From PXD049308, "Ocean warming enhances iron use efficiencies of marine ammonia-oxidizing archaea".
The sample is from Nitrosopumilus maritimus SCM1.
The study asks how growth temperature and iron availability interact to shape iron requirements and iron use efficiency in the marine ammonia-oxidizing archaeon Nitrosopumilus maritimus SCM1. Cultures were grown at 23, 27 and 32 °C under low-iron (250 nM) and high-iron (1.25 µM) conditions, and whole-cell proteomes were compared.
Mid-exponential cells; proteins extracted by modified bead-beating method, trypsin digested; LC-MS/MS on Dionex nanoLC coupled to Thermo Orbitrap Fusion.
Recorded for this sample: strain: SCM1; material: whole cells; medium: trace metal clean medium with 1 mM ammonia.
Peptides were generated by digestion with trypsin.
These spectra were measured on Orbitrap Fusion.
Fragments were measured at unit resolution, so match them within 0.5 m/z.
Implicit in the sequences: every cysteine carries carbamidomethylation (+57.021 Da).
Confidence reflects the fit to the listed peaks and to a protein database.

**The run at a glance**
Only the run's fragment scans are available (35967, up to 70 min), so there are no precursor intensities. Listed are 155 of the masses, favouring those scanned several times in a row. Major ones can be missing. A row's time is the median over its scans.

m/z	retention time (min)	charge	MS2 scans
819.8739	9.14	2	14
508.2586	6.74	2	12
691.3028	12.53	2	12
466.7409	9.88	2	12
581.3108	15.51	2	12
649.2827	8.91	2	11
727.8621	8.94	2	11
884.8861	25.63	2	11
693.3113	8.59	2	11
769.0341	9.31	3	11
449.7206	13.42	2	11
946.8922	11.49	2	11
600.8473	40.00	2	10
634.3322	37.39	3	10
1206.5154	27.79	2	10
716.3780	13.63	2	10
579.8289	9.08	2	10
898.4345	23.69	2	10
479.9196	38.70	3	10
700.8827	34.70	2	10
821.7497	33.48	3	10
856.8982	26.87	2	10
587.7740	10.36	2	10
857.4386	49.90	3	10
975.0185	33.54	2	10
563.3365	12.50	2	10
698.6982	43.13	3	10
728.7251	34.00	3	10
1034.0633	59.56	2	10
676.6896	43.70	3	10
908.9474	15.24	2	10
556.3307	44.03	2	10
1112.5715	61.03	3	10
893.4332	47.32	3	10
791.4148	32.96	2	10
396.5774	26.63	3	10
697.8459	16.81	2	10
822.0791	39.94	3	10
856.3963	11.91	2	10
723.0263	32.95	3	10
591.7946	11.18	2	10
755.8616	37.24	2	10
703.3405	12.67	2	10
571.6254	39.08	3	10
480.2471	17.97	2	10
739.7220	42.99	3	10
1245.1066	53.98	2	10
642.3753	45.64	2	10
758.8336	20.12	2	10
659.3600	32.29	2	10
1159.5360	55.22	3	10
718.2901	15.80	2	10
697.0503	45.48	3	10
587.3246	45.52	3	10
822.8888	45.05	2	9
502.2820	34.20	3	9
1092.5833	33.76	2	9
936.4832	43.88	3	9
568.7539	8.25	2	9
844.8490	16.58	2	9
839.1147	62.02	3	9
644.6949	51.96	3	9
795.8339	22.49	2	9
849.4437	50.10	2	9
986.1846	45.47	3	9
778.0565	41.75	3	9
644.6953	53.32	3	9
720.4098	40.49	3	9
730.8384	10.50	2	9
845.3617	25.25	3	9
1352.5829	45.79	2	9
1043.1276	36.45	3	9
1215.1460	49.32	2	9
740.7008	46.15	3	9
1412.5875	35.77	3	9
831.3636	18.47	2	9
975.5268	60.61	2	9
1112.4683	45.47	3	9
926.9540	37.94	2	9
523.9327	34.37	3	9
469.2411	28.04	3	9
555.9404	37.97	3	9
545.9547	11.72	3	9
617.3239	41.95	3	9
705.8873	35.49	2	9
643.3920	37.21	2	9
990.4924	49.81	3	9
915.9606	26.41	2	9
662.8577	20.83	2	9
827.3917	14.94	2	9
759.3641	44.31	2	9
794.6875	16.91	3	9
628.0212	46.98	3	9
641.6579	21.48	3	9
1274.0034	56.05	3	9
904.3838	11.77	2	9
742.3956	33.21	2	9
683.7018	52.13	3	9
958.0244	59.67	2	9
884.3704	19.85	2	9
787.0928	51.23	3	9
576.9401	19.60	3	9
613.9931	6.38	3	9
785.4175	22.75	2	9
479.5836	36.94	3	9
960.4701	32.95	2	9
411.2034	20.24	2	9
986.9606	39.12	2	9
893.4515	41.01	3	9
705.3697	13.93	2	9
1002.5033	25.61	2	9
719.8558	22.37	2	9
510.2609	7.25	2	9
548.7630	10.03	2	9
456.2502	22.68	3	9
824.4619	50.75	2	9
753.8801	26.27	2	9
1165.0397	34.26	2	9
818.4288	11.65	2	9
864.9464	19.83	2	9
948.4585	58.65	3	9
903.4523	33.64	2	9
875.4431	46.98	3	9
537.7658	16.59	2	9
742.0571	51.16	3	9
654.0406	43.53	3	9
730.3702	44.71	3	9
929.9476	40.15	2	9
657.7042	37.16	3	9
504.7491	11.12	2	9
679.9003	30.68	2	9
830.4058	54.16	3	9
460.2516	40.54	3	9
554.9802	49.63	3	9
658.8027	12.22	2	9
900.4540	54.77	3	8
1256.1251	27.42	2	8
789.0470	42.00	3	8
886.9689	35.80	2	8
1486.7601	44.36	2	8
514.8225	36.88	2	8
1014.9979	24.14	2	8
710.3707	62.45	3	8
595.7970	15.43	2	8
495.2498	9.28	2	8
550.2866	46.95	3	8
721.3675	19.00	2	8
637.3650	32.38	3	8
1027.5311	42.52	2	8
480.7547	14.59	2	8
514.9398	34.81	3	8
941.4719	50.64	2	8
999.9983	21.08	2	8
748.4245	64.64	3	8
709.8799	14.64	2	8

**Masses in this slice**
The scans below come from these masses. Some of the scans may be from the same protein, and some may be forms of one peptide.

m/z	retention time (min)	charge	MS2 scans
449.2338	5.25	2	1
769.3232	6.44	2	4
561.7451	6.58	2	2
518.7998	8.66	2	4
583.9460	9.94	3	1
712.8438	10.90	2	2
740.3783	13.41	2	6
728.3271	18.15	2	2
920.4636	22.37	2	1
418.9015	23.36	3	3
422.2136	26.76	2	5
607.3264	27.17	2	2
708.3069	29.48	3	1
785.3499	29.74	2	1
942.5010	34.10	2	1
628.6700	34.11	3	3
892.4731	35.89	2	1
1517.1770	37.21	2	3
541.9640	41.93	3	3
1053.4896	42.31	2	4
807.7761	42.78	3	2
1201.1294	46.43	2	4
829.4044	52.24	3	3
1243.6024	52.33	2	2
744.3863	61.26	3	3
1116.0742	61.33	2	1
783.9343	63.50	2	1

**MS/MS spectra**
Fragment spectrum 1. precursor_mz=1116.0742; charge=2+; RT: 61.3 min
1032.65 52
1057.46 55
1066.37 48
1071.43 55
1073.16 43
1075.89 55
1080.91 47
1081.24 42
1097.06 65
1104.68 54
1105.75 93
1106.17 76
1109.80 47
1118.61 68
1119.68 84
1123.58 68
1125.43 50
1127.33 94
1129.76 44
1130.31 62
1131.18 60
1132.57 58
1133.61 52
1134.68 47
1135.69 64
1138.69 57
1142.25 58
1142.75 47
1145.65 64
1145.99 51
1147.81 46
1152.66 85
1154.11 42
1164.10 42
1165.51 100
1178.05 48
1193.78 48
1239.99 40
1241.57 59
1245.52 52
Call: NLIGTNNEIESMLWNELLK, 60%
Marked peaks: 1133.61 (y9), 1134.68 (y9 M+1)

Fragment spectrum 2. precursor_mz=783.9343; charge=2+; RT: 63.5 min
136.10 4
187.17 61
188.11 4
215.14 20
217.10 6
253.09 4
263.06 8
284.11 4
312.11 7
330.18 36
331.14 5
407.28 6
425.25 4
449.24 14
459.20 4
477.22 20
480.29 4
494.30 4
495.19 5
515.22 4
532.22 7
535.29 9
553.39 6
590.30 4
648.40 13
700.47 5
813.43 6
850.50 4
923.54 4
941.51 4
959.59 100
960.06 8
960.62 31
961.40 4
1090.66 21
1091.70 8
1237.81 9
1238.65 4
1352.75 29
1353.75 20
Call: TIDFMPTILQFLK, 99%
Marked peaks: 959.59 (y8), 187.17 (a2), 330.18 (b3), 1352.75 (y11), 1090.66 (y9), 477.22 (b4), 215.14 (b2), 1353.75 (y11 M+1), 449.24 (a4), 648.40 (y5), 535.29 (y4), 1237.81 (y10), 1091.70 (y9 M+1), 312.11 (b3-H2O), 407.28 (y3), 1238.65 (y10 M+1), 459.20 (b4-H2O), 941.51 (y8-H2O), 480.29 (y8++), 590.30 (b5-H2O)

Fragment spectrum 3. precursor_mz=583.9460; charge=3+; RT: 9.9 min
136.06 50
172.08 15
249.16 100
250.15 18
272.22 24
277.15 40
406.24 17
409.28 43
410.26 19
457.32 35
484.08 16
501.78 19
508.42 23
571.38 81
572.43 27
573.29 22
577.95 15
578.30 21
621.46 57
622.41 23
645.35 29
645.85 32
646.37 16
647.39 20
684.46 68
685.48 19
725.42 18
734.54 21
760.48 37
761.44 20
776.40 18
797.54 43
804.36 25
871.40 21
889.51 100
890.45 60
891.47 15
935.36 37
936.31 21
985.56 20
Call: QATCGSCGMIINGKPR, 99%
Marked peaks: 571.38 (y5), 684.46 (y6), 797.54 (y7), 935.36 (b9-H2O), 457.32 (y4), 645.35 (y12++), 572.43 (y5 M+1), 272.22 (y2), 578.30 (p-H2O+++), 936.31 (b9-H2O M+1), 985.56 (y9), 647.39 (b12++), 685.48 (y6 M+1), 725.42 (y13++), 484.08 (y13+++), 172.08 (a2)

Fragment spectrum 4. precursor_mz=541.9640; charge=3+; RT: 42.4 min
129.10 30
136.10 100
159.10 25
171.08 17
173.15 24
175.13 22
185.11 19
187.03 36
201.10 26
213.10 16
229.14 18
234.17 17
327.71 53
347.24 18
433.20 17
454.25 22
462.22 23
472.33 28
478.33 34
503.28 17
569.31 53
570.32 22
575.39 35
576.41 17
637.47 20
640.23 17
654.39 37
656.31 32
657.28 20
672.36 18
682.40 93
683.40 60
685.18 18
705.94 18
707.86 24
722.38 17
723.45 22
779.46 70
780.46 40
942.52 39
Call: SIRDPLYGFIDISK, 99%
Marked peaks: 136.10 (imm. Y), 682.40 (b6), 779.46 (y7), 569.31 (b5), 780.46 (y7 M+1), 942.52 (y8), 654.39 (a6), 575.39 (y5), 129.10 (y1-H2O), 201.10 (b2), 173.15 (a2), 462.22 (y4), 570.32 (b5 M+1), 454.25 (b4-H2O), 347.24 (y3), 234.17 (y2), 576.41 (y5 M+1), 722.38 (y6)

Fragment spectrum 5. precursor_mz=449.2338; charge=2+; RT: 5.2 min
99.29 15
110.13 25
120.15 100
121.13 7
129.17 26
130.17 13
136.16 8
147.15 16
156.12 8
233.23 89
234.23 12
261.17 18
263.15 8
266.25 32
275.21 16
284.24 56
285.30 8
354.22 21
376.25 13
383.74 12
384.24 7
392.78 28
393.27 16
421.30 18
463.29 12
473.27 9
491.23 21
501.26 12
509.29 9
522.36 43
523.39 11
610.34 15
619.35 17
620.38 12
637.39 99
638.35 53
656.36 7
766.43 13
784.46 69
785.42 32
Call: LFDTHHK, 99%
Marked peaks: 120.15 (imm. F), 637.39 (y5), 233.23 (a2), 784.46 (y6), 284.24 (y2), 638.35 (y5 M+1), 522.36 (y4), 266.25 (y2-H2O), 785.42 (y6 M+1), 392.78 (y6++), 129.17 (y1-H2O), 110.13 (imm. H), 421.30 (y3), 261.17 (b2), 619.35 (y5-H2O), 147.15 (y1), 766.43 (y6-H2O), 376.25 (b3), 523.39 (y4 M+1)

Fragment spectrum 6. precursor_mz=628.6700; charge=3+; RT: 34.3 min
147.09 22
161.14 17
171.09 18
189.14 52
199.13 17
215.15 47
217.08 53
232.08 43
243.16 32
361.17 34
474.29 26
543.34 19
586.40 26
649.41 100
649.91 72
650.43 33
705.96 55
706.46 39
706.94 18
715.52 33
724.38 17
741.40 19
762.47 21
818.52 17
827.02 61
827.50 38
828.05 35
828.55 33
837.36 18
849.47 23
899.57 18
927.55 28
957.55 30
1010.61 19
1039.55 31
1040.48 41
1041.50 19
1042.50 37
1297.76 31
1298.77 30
Call: ACEILPDKEIENAIIR, 99%
Marked peaks: 649.41 (y11++), 827.02 (y14++), 705.96 (y12++), 232.08 (b2), 361.17 (b3), 828.55 (y7), 715.52 (y6), 1297.76 (y11), 957.55 (y8), 927.55 (b8), 586.40 (y5), 474.29 (b4), 762.47 (y13++), 543.34 (y9++)

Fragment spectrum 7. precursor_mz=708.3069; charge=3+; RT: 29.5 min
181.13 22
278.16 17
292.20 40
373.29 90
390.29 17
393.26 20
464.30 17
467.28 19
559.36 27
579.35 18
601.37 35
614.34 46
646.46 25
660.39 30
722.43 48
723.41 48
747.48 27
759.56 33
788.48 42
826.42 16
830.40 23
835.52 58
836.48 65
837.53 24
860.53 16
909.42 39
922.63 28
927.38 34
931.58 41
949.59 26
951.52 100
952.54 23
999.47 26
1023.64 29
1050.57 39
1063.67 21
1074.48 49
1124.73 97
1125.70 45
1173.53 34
Call: KYDNFSDEFFDNPDQNK, 90%
Marked peaks: 1124.73 (y9), 1125.70 (y9 M+1), 292.20 (b2), 601.37 (y5), 999.47 (b8), 830.40 (y7), 390.29 (b3-NH3)

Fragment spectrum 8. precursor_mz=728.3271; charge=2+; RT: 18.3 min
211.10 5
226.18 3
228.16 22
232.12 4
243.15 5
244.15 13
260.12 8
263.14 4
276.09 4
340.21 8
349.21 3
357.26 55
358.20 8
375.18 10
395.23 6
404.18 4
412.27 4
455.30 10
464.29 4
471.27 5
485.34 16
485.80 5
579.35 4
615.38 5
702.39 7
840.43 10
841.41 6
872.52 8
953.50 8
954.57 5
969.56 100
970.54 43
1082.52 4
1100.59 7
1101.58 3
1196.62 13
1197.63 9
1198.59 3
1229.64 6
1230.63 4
Call: VCDQLNFDDTTK, 99%
Marked peaks: 357.26 (b3-H2O), 485.34 (b4-H2O), 1196.62 (y10), 840.43 (y7), 375.18 (b3), 1197.63 (y10 M+1), 953.50 (y8), 260.12 (b2), 358.20 (b3-H2O M+1), 702.39 (a6), 841.41 (y7 M+1), 954.57 (y8 M+1), 243.15 (b2-NH3), 464.29 (y4), 579.35 (y5), 232.12 (a2), 349.21 (y3)

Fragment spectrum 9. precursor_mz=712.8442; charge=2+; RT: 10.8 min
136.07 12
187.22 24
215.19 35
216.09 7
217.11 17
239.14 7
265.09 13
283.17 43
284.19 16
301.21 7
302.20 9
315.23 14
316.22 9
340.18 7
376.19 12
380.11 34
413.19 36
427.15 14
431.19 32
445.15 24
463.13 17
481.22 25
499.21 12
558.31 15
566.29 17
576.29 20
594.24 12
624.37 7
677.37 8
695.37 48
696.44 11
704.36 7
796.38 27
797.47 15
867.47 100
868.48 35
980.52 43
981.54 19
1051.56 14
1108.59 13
Call: GGDSGAIATANYTAR, 99%
Marked peaks: 867.47 (y8), 695.37 (y6), 980.52 (y9), 868.48 (y8 M+1), 796.38 (y7), 445.15 (b6), 981.54 (y9 M+1), 558.31 (b7), 797.47 (y7 M+1), 1051.56 (y10), 427.15 (b6-H2O), 1108.59 (y11), 136.07 (imm. Y), 696.44 (y6 M+1), 677.37 (y6-H2O), 624.37 (y5)

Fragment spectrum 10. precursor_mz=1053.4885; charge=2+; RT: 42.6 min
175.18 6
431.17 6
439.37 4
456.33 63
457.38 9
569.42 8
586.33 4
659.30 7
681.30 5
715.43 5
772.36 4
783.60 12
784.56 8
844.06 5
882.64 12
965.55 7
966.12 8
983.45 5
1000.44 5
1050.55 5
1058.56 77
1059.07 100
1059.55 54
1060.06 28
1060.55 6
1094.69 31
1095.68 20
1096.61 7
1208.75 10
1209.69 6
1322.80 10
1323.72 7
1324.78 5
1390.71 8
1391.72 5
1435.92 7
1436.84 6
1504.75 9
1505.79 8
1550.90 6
Call: ADNSTLNGNDEFLEYYLK, 60%
Marked peaks: 1504.75 (y12), 1505.79 (y12 M+1), 1390.71 (y11), 569.42 (y4-NH3), 715.43 (y5), 586.33 (y4)

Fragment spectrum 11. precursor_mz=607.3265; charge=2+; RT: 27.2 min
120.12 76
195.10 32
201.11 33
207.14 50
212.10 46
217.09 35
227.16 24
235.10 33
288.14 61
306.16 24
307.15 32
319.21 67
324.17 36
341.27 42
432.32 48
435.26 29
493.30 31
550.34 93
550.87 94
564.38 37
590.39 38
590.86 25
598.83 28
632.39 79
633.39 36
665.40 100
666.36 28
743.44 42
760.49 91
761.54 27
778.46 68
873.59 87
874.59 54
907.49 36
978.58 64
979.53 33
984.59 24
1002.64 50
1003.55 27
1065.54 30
Call: NPELQSILGDK, 99%
Marked peaks: 550.34 (y10++), 760.49 (y7), 873.59 (y8), 632.39 (y6), 319.21 (y3), 874.59 (y8 M+1), 1002.64 (y9), 432.32 (y4), 212.10 (b2), 341.27 (b3), 564.38 (b5-H2O), 633.39 (y6 M+1), 324.17 (b3-NH3), 195.10 (b2-NH3), 761.54 (y7 M+1), 1003.55 (y9 M+1), 984.59 (y9-H2O)

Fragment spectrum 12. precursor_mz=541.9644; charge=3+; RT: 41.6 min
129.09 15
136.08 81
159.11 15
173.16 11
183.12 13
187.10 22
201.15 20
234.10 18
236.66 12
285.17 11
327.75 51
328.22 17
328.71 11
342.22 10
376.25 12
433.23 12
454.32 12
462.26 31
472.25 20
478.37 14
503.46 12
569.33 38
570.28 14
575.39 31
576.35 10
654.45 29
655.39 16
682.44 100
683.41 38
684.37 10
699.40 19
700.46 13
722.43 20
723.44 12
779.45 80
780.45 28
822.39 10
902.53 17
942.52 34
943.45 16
The same precursor as scan 4. The peaks in common include that scan's b5, b6, y2, y4, y5, y6, y7 and y8.
Call: SIRDPLYGFIDISK, 99%
Marked peaks: 682.44 (b6), 136.08 (imm. Y), 779.45 (y7), 569.33 (b5), 683.41 (b6 M+1), 942.52 (y8), 462.26 (y4), 575.39 (y5), 654.45 (a6), 780.45 (y7 M+1), 472.25 (b4), 201.15 (b2), 722.43 (y6), 234.10 (y2), 902.53 (b8), 943.45 (y8 M+1), 129.09 (y1-H2O), 570.28 (b5 M+1), 183.12 (b2-H2O), 454.32 (b4-H2O), 236.66 (b4++), 723.44 (y6 M+1), 285.17 (b5++), 173.16 (a2), 576.35 (y5 M+1)

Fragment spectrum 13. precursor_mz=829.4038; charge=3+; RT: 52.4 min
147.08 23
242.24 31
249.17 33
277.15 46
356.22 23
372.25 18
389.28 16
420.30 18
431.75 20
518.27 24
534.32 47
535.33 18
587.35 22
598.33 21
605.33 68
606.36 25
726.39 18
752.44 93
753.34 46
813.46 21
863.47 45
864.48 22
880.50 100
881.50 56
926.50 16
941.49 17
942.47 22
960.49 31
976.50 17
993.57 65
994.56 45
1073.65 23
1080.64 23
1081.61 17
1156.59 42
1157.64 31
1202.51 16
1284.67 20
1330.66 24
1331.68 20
Call: EFLQSPEELEQYIQFANCIK, 99%
Marked peaks: 880.50 (y7), 752.44 (y6), 605.33 (y5 or b5), 993.57 (y8), 881.50 (y7 M+1), 534.32 (y4), 277.15 (b2), 753.34 (y6 M+1), 863.47 (y7-NH3), 994.56 (y8 M+1), 1156.59 (y9), 249.17 (a2), 1157.64 (y9 M+1), 960.49 (b8), 242.24 (y2-H2O), 518.27 (b4), 1330.66 (b11), 147.08 (y1), 1073.65 (b9), 587.35 (b5-H2O or y5-H2O), 864.48 (y7-NH3 M+1), 942.47 (b8-H2O), 813.46 (b7-H2O), 1331.68 (b11 M+1), 1284.67 (y10), 372.25 (b3-H2O), 420.30 (y3), 535.33 (y4 M+1), 941.49 (y15++ or b15++), 1202.51 (b10)

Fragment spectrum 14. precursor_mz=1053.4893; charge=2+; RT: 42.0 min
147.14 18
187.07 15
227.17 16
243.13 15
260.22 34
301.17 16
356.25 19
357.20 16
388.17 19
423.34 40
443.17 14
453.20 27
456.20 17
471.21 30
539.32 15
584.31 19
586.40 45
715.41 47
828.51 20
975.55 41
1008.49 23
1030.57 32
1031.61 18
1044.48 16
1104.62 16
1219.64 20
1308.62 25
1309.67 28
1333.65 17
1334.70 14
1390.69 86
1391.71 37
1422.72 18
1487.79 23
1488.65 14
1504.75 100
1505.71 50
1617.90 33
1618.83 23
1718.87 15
Call: ADNSTLNGNDEFLEYYLK, 99%
Marked peaks: 1504.75 (y12), 1390.69 (y11), 1505.71 (y12 M+1), 715.41 (y5), 586.40 (y4), 975.55 (y7), 423.34 (y3), 260.22 (y2), 1617.90 (y13), 471.21 (b5-H2O), 1618.83 (y13 M+1), 1487.79 (y12-NH3), 1219.64 (y9), 828.51 (y6), 388.17 (b4), 584.31 (b6-H2O), 147.14 (y1), 1333.65 (y10), 1104.62 (y8), 1044.48 (p-H2O++), 301.17 (b3), 1718.87 (y14), 187.07 (b2), 243.13 (y2-NH3), 1488.65 (y12-NH3 M+1), 1334.70 (y10 M+1)

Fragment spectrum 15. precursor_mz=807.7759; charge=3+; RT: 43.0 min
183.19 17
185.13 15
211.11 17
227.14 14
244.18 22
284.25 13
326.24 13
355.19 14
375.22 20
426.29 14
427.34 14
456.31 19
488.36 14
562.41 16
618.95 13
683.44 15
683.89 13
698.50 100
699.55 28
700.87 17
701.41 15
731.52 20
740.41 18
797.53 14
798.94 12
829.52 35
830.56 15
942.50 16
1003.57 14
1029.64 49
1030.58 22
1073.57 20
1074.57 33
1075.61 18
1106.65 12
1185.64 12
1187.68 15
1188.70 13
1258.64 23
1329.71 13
Call: IPLDNTKEPLDGVSLMPLINNK, 90%
Marked peaks: 698.50 (y6), 1029.64 (y9), 829.52 (y7), 699.55 (y6 M+1), 1030.58 (y9 M+1), 244.18 (y2-NH3), 731.52 (b14-H2O++), 375.22 (y3), 456.31 (b8++), 740.41 (b14++), 183.19 (a2), 211.11 (b2), 942.50 (y8), 830.56 (y7 M+1), 488.36 (y4), 618.95 (b11++), 1185.64 (y11)

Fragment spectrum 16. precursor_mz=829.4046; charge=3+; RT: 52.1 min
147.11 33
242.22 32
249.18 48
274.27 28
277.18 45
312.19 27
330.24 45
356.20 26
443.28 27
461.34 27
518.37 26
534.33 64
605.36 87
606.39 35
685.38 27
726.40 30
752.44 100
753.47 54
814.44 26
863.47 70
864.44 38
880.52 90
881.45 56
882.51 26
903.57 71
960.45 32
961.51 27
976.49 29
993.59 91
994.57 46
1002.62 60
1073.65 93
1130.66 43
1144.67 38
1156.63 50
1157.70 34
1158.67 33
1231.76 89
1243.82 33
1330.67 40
The same precursor as scan 13 and at about the same time. Shared peaks include that scan's b9, b11, y1, y4, y6, y7, y8 and y9.
Call: EFLQSPEELEQYIQFANCIK, 99%
Marked peaks: 752.44 (y6), 1073.65 (b9), 993.59 (y8), 880.52 (y7), 605.36 (y5 or b5), 863.47 (y7-NH3), 534.33 (y4), 881.45 (y7 M+1), 753.47 (y6 M+1), 1156.63 (y9), 249.18 (a2), 994.57 (y8 M+1), 277.18 (b2), 1330.67 (b11), 864.44 (y7-NH3 M+1), 1157.70 (y9 M+1), 147.11 (y1), 960.45 (b8), 242.22 (y2-H2O), 685.38 (b6-NH3), 518.37 (b4), 814.44 (b7-NH3)

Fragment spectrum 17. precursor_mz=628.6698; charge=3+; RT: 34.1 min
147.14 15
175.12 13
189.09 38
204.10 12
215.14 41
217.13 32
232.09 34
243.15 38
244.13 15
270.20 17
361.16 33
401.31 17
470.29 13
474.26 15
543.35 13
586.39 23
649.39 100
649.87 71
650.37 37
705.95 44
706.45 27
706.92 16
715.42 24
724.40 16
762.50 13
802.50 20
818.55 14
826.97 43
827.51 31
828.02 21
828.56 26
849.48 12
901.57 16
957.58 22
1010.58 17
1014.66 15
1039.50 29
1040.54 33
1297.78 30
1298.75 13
The same precursor as scan 6 and at about the same time. Shared peaks include that scan's y7, y8, y9++, y11, y11++, y12++, y13++ and y14++.
Call: ACEILPDKEIENAIIR, 99%
Marked peaks: 649.39 (y11++), 705.95 (y12++), 826.97 (y14++), 232.09 (b2), 361.16 (b3), 1297.78 (y11), 1039.50 (b9-NH3), 828.56 (y7), 715.42 (y6), 586.39 (y5), 957.58 (y8), 270.20 (y2-H2O), 401.31 (y3), 474.26 (b4), 762.50 (y13++), 175.12 (y1), 543.35 (y9++), 204.10 (a2)

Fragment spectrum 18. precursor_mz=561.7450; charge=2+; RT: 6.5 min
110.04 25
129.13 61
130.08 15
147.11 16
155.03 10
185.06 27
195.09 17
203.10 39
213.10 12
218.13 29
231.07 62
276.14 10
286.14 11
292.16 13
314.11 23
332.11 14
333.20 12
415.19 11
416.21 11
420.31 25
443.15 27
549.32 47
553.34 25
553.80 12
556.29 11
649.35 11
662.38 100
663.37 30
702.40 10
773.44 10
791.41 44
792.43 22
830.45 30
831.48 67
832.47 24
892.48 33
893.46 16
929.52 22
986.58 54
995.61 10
Call: DDTELESDAK, 99%
Marked peaks: 662.38 (y6), 231.07 (b2), 129.13 (y1-H2O), 549.32 (y5), 791.41 (y7), 203.10 (a2), 892.48 (y8), 663.37 (y6 M+1), 218.13 (y2), 443.15 (b4-H2O), 420.31 (y4), 314.11 (b3-H2O), 792.43 (y7 M+1), 147.11 (y1), 893.46 (y8 M+1), 332.11 (b3), 333.20 (y3), 213.10 (b2-H2O), 556.29 (b5-H2O), 773.44 (y7-H2O)

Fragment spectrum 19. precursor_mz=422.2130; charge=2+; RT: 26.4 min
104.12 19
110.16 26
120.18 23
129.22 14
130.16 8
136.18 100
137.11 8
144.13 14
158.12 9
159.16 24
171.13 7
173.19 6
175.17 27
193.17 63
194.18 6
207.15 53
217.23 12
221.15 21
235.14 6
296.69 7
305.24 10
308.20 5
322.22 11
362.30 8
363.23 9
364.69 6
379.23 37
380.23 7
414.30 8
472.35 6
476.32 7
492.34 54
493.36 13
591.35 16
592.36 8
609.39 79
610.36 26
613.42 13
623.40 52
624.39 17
Call: GYMLGFR, 99%
Marked peaks: 136.18 (imm. Y), 193.17 (a2), 492.34 (y4), 623.40 (y5), 379.23 (y3), 175.17 (y1), 120.18 (imm. F), 221.15 (b2), 104.12 (imm. M), 624.39 (y5 M+1), 493.36 (y4 M+1), 322.22 (y2), 305.24 (y2-NH3), 158.12 (y1-NH3), 362.30 (y3-NH3), 380.23 (y3 M+1)

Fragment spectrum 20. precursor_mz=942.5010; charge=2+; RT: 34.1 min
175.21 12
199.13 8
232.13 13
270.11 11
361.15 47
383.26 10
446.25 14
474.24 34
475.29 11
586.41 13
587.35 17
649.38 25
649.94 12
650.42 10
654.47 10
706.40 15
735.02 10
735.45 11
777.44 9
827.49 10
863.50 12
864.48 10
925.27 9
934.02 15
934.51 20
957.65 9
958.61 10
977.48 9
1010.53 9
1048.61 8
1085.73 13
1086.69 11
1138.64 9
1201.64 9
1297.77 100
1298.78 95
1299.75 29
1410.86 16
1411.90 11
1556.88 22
Same neutral mass as scan 17, in a different charge state and at about the same time. Recurring here: scan 17's b2, b3, b4, y1, y5, y8, y11 and y11++.
Call: ACEILPDKEIENAIIR, 99%
Marked peaks: 1297.77 (y11), 361.15 (b3), 474.24 (b4), 649.38 (y11++), 587.35 (b5), 1410.86 (y12), 446.25 (a4), 1085.73 (y9), 586.41 (y5), 232.13 (b2), 175.21 (y1), 1086.69 (y9 M+1), 475.29 (b4 M+1), 1411.90 (y12 M+1), 383.26 (y3-H2O), 957.65 (y8)

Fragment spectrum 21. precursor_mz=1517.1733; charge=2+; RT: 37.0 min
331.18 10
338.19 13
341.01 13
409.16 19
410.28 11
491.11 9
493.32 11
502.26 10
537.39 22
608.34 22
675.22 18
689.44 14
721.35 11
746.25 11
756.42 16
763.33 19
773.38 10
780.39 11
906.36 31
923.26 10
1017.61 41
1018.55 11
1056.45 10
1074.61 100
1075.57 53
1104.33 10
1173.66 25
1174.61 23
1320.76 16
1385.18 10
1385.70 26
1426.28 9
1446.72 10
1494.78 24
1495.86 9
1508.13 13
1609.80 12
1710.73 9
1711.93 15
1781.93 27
Call: CGLCNSACPTMATDSSFVGPQALAQAYR, 99%
Marked peaks: 1074.61 (y10), 1075.57 (y10 M+1), 1017.61 (y9), 906.36 (b8-NH3), 1781.93 (y17), 1173.66 (y11), 1494.78 (y14), 1174.61 (y11 M+1), 608.34 (y5), 537.39 (y4), 409.16 (y3), 763.33 (b7), 675.22 (b6-NH3), 1320.76 (y12), 338.19 (y2), 1508.13 (p-H2O++), 1609.80 (y15), 1018.55 (y9 M+1), 721.35 (y6), 746.25 (b7-NH3), 923.26 (b8), 331.18 (b3), 1104.33 (b10-NH3), 491.11 (b4), 1495.86 (y14 M+1), 1710.73 (y16)

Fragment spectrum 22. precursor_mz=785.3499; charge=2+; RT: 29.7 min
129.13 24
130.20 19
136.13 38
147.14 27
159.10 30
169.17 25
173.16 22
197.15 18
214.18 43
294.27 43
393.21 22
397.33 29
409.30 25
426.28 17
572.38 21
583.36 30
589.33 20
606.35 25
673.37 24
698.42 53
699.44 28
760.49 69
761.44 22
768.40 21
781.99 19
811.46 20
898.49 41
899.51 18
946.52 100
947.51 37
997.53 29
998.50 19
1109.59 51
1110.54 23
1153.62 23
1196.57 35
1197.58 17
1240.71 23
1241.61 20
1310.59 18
Call: TGTNSYWSTYDFK, 99%
Marked peaks: 946.52 (y7), 760.49 (y6), 1109.59 (y8), 294.27 (y2), 136.13 (imm. Y), 947.51 (y7 M+1), 1196.57 (y9), 147.14 (y1), 606.35 (b6-H2O), 409.30 (y3), 129.13 (y1-H2O), 673.37 (y5), 1110.54 (y8 M+1), 761.44 (y6 M+1), 572.38 (y4), 998.50 (b9), 1310.59 (y10), 1197.58 (y9 M+1)

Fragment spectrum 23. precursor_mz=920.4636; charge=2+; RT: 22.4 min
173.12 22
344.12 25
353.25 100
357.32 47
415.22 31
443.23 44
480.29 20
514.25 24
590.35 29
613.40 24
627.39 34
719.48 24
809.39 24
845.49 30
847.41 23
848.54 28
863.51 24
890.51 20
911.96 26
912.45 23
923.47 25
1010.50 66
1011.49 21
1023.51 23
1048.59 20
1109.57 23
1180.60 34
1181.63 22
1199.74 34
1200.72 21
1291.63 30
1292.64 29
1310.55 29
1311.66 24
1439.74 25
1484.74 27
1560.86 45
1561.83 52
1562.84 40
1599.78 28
Call: KIDEQFAYSETGNPLK, 90%
Marked peaks: 357.32 (y3 or b3), 845.49 (y8), 847.41 (b15++ or y15-H2O++)

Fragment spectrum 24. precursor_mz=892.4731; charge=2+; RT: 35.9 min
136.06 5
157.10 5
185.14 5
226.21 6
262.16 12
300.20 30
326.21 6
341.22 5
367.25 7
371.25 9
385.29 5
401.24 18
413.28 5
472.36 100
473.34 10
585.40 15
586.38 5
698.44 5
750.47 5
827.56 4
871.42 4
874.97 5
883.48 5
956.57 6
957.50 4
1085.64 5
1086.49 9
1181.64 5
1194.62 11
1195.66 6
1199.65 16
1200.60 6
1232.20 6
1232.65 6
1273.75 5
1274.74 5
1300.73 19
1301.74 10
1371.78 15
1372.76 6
Call: ALDLATNEEEIIPIDK, 99%
Marked peaks: 472.36 (y4), 300.20 (b3), 1300.73 (y11), 1199.65 (y10 or b11), 585.40 (y5 or b6), 1371.78 (y12), 262.16 (y2), 1301.74 (y11 M+1), 473.34 (y4 M+1), 1086.49 (b10), 956.57 (y8), 1372.76 (y12 M+1), 883.48 (p-H2O++), 698.44 (y6), 185.14 (b2), 1085.64 (y9), 385.29 (a4), 157.10 (a2), 413.28 (b4), 957.50 (b9), 827.56 (y7)

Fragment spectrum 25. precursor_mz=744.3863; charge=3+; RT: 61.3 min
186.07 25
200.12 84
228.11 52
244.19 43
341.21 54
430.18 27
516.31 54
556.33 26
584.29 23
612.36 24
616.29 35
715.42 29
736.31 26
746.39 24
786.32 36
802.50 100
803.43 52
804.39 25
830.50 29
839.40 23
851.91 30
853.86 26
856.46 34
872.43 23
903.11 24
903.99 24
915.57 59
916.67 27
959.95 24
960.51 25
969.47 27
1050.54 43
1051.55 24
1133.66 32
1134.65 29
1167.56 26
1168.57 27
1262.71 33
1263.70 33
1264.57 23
Call: NLIGTNNEIESMLWNELLK, 90%
Marked peaks: 802.50 (y6), 200.12 (a2), 915.57 (y7), 341.21 (b3), 228.11 (b2), 803.43 (y6 M+1), 616.29 (y5), 856.46 (b8), 1263.70 (y10 M+1), 1262.71 (y10), 1133.66 (y9), 715.42 (b13++), 916.67 (y7 M+1), 969.47 (b9), 1168.57 (b11-NH3), 1167.56 (b11-H2O), 839.40 (b8-NH3), 584.29 (b11-H2O++)

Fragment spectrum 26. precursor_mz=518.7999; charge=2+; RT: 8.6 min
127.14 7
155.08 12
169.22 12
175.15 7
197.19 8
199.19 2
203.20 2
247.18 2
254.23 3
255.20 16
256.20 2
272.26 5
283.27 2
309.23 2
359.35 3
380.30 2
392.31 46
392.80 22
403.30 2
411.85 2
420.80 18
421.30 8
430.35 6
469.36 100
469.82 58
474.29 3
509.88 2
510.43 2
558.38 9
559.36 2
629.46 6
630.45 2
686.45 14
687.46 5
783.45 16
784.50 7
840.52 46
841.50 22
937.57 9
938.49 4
Call: VPGPGAQAAIR, 99%
Marked peaks: 469.36 (y10++), 840.52 (y9), 392.31 (y8++), 841.50 (y9 M+1), 420.80 (y9++), 783.45 (y8), 686.45 (y7), 169.22 (a2), 558.38 (y5), 937.57 (y10), 197.19 (b2), 784.50 (y8 M+1), 175.15 (y1), 629.46 (y6), 430.35 (y4), 687.46 (y7 M+1), 938.49 (y10 M+1), 254.23 (b3), 359.35 (y3), 559.36 (y5 M+1), 380.30 (a5), 630.45 (y6 M+1)

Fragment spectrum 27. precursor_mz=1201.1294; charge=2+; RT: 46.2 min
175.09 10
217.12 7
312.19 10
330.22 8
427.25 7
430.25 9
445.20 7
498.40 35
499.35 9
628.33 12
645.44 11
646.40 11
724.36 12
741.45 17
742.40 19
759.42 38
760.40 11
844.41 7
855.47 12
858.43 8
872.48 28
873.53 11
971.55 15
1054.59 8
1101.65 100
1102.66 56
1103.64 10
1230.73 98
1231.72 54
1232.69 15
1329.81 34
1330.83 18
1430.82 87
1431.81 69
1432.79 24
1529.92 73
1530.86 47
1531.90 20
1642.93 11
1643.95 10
Call: ISELDSNIVTVEPMNNFPIIR, 99%
Marked peaks: 1101.65 (y9), 1230.73 (y10), 1430.82 (y12), 1529.92 (y13), 1431.81 (y12 M+1), 1102.66 (y9 M+1), 1231.72 (y10 M+1), 1530.86 (y13 M+1), 759.42 (b7 or y6), 498.40 (y4), 1329.81 (y11), 872.48 (b8), 742.40 (b7-NH3), 1330.83 (y11 M+1), 741.45 (b7-H2O or y6-H2O), 971.55 (b9), 628.33 (b6-NH3 or y5-NH3), 855.47 (b8-NH3), 873.53 (y7), 645.44 (y5 or b6), 1642.93 (y14), 175.09 (y1), 1643.95 (y14 M+1), 312.19 (b3-H2O), 499.35 (y4 M+1), 330.22 (b3), 1054.59 (b10-H2O), 844.41 (a8)

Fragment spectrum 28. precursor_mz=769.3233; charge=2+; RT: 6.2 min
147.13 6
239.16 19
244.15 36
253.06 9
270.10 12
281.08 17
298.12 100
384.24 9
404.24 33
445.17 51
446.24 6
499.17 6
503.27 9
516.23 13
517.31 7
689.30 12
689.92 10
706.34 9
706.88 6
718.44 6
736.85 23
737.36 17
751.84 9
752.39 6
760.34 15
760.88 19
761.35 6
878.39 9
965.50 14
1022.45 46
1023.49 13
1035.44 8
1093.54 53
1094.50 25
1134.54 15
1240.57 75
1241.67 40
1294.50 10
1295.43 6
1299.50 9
Call: CHFAGSCSQVCPK, 99%
Marked peaks: 298.12 (b2), 1240.57 (y11), 1093.54 (y10), 445.17 (b3), 1022.45 (y9), 1241.67 (y11 M+1), 244.15 (y2), 404.24 (y3), 1094.50 (y10 M+1), 281.08 (b2-NH3), 1134.54 (b10), 760.34 (p-H2O++), 965.50 (y8), 516.23 (b4), 1023.49 (y9 M+1), 270.10 (a2), 689.30 (y12++), 1294.50 (b11), 878.39 (y7), 503.27 (y4), 1035.44 (b9), 1295.43 (b11 M+1), 499.17 (b4-NH3), 446.24 (b3 M+1), 147.13 (y1), 718.44 (y6)

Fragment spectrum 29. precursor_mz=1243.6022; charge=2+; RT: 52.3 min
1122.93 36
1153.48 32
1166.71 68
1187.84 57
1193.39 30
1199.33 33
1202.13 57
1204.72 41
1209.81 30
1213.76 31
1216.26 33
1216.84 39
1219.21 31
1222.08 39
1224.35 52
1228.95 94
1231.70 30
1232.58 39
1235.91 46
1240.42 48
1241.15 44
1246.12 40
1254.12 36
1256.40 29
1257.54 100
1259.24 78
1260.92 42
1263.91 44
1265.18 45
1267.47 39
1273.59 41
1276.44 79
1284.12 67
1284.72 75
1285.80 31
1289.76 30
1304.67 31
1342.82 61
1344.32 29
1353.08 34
Call: EFLQSPEELEQYIQFANCIK, 60%
Marked peaks: 1284.72 (y10), 1285.80 (y10 M+1)

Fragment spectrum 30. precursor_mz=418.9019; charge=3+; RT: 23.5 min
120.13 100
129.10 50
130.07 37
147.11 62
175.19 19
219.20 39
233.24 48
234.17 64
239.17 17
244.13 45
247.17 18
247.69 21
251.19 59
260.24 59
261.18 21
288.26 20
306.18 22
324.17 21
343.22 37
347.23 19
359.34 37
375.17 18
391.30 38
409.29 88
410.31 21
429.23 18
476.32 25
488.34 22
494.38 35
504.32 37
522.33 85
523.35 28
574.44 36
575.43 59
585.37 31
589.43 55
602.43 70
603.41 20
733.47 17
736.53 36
Call: IHTGIMNEVLK, 99%
Marked peaks: 409.29 (b4), 522.33 (b5), 602.43 (y5), 147.11 (y1), 260.24 (y2), 251.19 (b2), 129.10 (y1-H2O), 359.34 (y3), 523.35 (b5 M+1), 488.34 (y4), 410.31 (b4 M+1), 324.17 (a3), 603.41 (y5 M+1), 733.47 (y6)

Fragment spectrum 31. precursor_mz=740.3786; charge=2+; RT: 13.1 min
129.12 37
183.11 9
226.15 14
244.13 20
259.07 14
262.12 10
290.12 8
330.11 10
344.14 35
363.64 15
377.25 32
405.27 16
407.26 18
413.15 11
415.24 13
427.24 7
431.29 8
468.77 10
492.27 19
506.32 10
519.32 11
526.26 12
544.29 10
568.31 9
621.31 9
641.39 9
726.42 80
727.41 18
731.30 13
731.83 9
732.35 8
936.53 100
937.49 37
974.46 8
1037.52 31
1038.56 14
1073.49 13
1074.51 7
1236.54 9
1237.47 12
Call: IDDVTPIPHDTTR, 99%
Marked peaks: 936.53 (y8), 726.42 (y6), 937.49 (y8 M+1), 344.14 (b3), 377.25 (y3), 1037.52 (y9), 492.27 (y4), 727.41 (y6 M+1), 363.64 (y6++), 259.07 (y2-NH3), 1038.56 (y9 M+1), 731.30 (p-H2O++), 415.24 (a4), 526.26 (b5-H2O), 519.32 (y9++), 544.29 (b5), 468.77 (y8++), 641.39 (b6)

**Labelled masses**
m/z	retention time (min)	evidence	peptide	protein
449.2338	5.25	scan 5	LFDTHHK	succinate dehydrogenase (A9A329)
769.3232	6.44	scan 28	CHFAGSCSQVCPK	succinate dehydrogenase (A9A329)
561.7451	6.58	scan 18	DDTELESDAK	succinate dehydrogenase (A9A329)
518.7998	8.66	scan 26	VPGPGAQAAIR	rps11
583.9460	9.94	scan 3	QATCGSCGMIINGKPR	succinate dehydrogenase (A9A329)
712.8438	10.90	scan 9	GGDSGAIATANYTAR	dbh
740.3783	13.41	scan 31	IDDVTPIPHDTTR	rps11
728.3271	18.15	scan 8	VCDQLNFDDTTK	Metal dependent phosphohydrolase (A9A5V1)
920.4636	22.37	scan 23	KIDEQFAYSETGNPLK	Sulfatase (A9A1T3)
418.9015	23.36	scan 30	IHTGIMNEVLK	Sulfatase (A9A1T3)
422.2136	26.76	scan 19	GYMLGFR	succinate dehydrogenase (A9A329)
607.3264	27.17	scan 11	NPELQSILGDK	Metal dependent phosphohydrolase (A9A5V1)
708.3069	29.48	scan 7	KYDNFSDEFFDNPDQNK	Sulfatase (A9A1T3)
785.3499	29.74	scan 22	TGTNSYWSTYDFK	Sulfatase (A9A1T3)
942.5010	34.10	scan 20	ACEILPDKEIENAIIR	Metal dependent phosphohydrolase (A9A5V1)
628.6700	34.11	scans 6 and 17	ACEILPDKEIENAIIR	Metal dependent phosphohydrolase (A9A5V1)
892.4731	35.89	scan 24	ALDLATNEEEIIPIDK	Metal dependent phosphohydrolase (A9A5V1)
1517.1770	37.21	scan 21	CGLCNSACPTMATDSSFVGPQALAQAYR	succinate dehydrogenase (A9A329)
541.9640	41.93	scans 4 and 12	SIRDPLYGFIDISK	Metal dependent phosphohydrolase (A9A5V1)
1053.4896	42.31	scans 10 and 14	ADNSTLNGNDEFLEYYLK	Metal dependent phosphohydrolase (A9A5V1)
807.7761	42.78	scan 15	IPLDNTKEPLDGVSLMPLINNK	Sulfatase (A9A1T3)
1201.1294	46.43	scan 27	ISELDSNIVTVEPMNNFPIIR	succinate dehydrogenase (A9A329)
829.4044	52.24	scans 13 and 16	EFLQSPEELEQYIQFANCIK	succinate dehydrogenase (A9A329)
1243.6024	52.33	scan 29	EFLQSPEELEQYIQFANCIK (uncertain)	succinate dehydrogenase (A9A329), if the peptide is right
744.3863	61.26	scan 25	NLIGTNNEIESMLWNELLK	Sulfatase (A9A1T3)
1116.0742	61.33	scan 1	NLIGTNNEIESMLWNELLK (uncertain)	Sulfatase (A9A1T3), if the peptide is right
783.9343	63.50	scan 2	TIDFMPTILQFLK	Sulfatase (A9A1T3)

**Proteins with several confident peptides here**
- Scans 2, 7, 15, 22, 23, 25 and 30: 7 peptides of Sulfatase (Nmar_0156, A9A1T3). These scans cover residues 61-73, 149-176, 258-308 and 351-369 of its 374 residues. Scan 1 may belong here too.
- Scans 3, 5, 13, 16, 18, 19, 21, 27 and 28: 8 peptides of succinate dehydrogenase (Nmar_0261, A9A329). These scans cover residues 69-84, 91-111, 120-126, 134-191, 217-229 and 242-248 of its 249 residues. Scan 29 may belong here too.
- Scans 4, 6, 8, 11, 12, 14, 17, 20 and 24: 6 peptides of Metal dependent phosphohydrolase (Nmar_1210, A9A5V1). These scans cover residues 10-23, 71-82, 128-138, 251-266, 269-286 and 321-336 of its 434 residues. Scan 10 may belong here too.
- Scans 26 and 31: 2 peptides of Small ribosomal subunit protein uS11 (rps11, A9A3T4). These scans cover residues 64-74 and 86-98 of its 108 residues.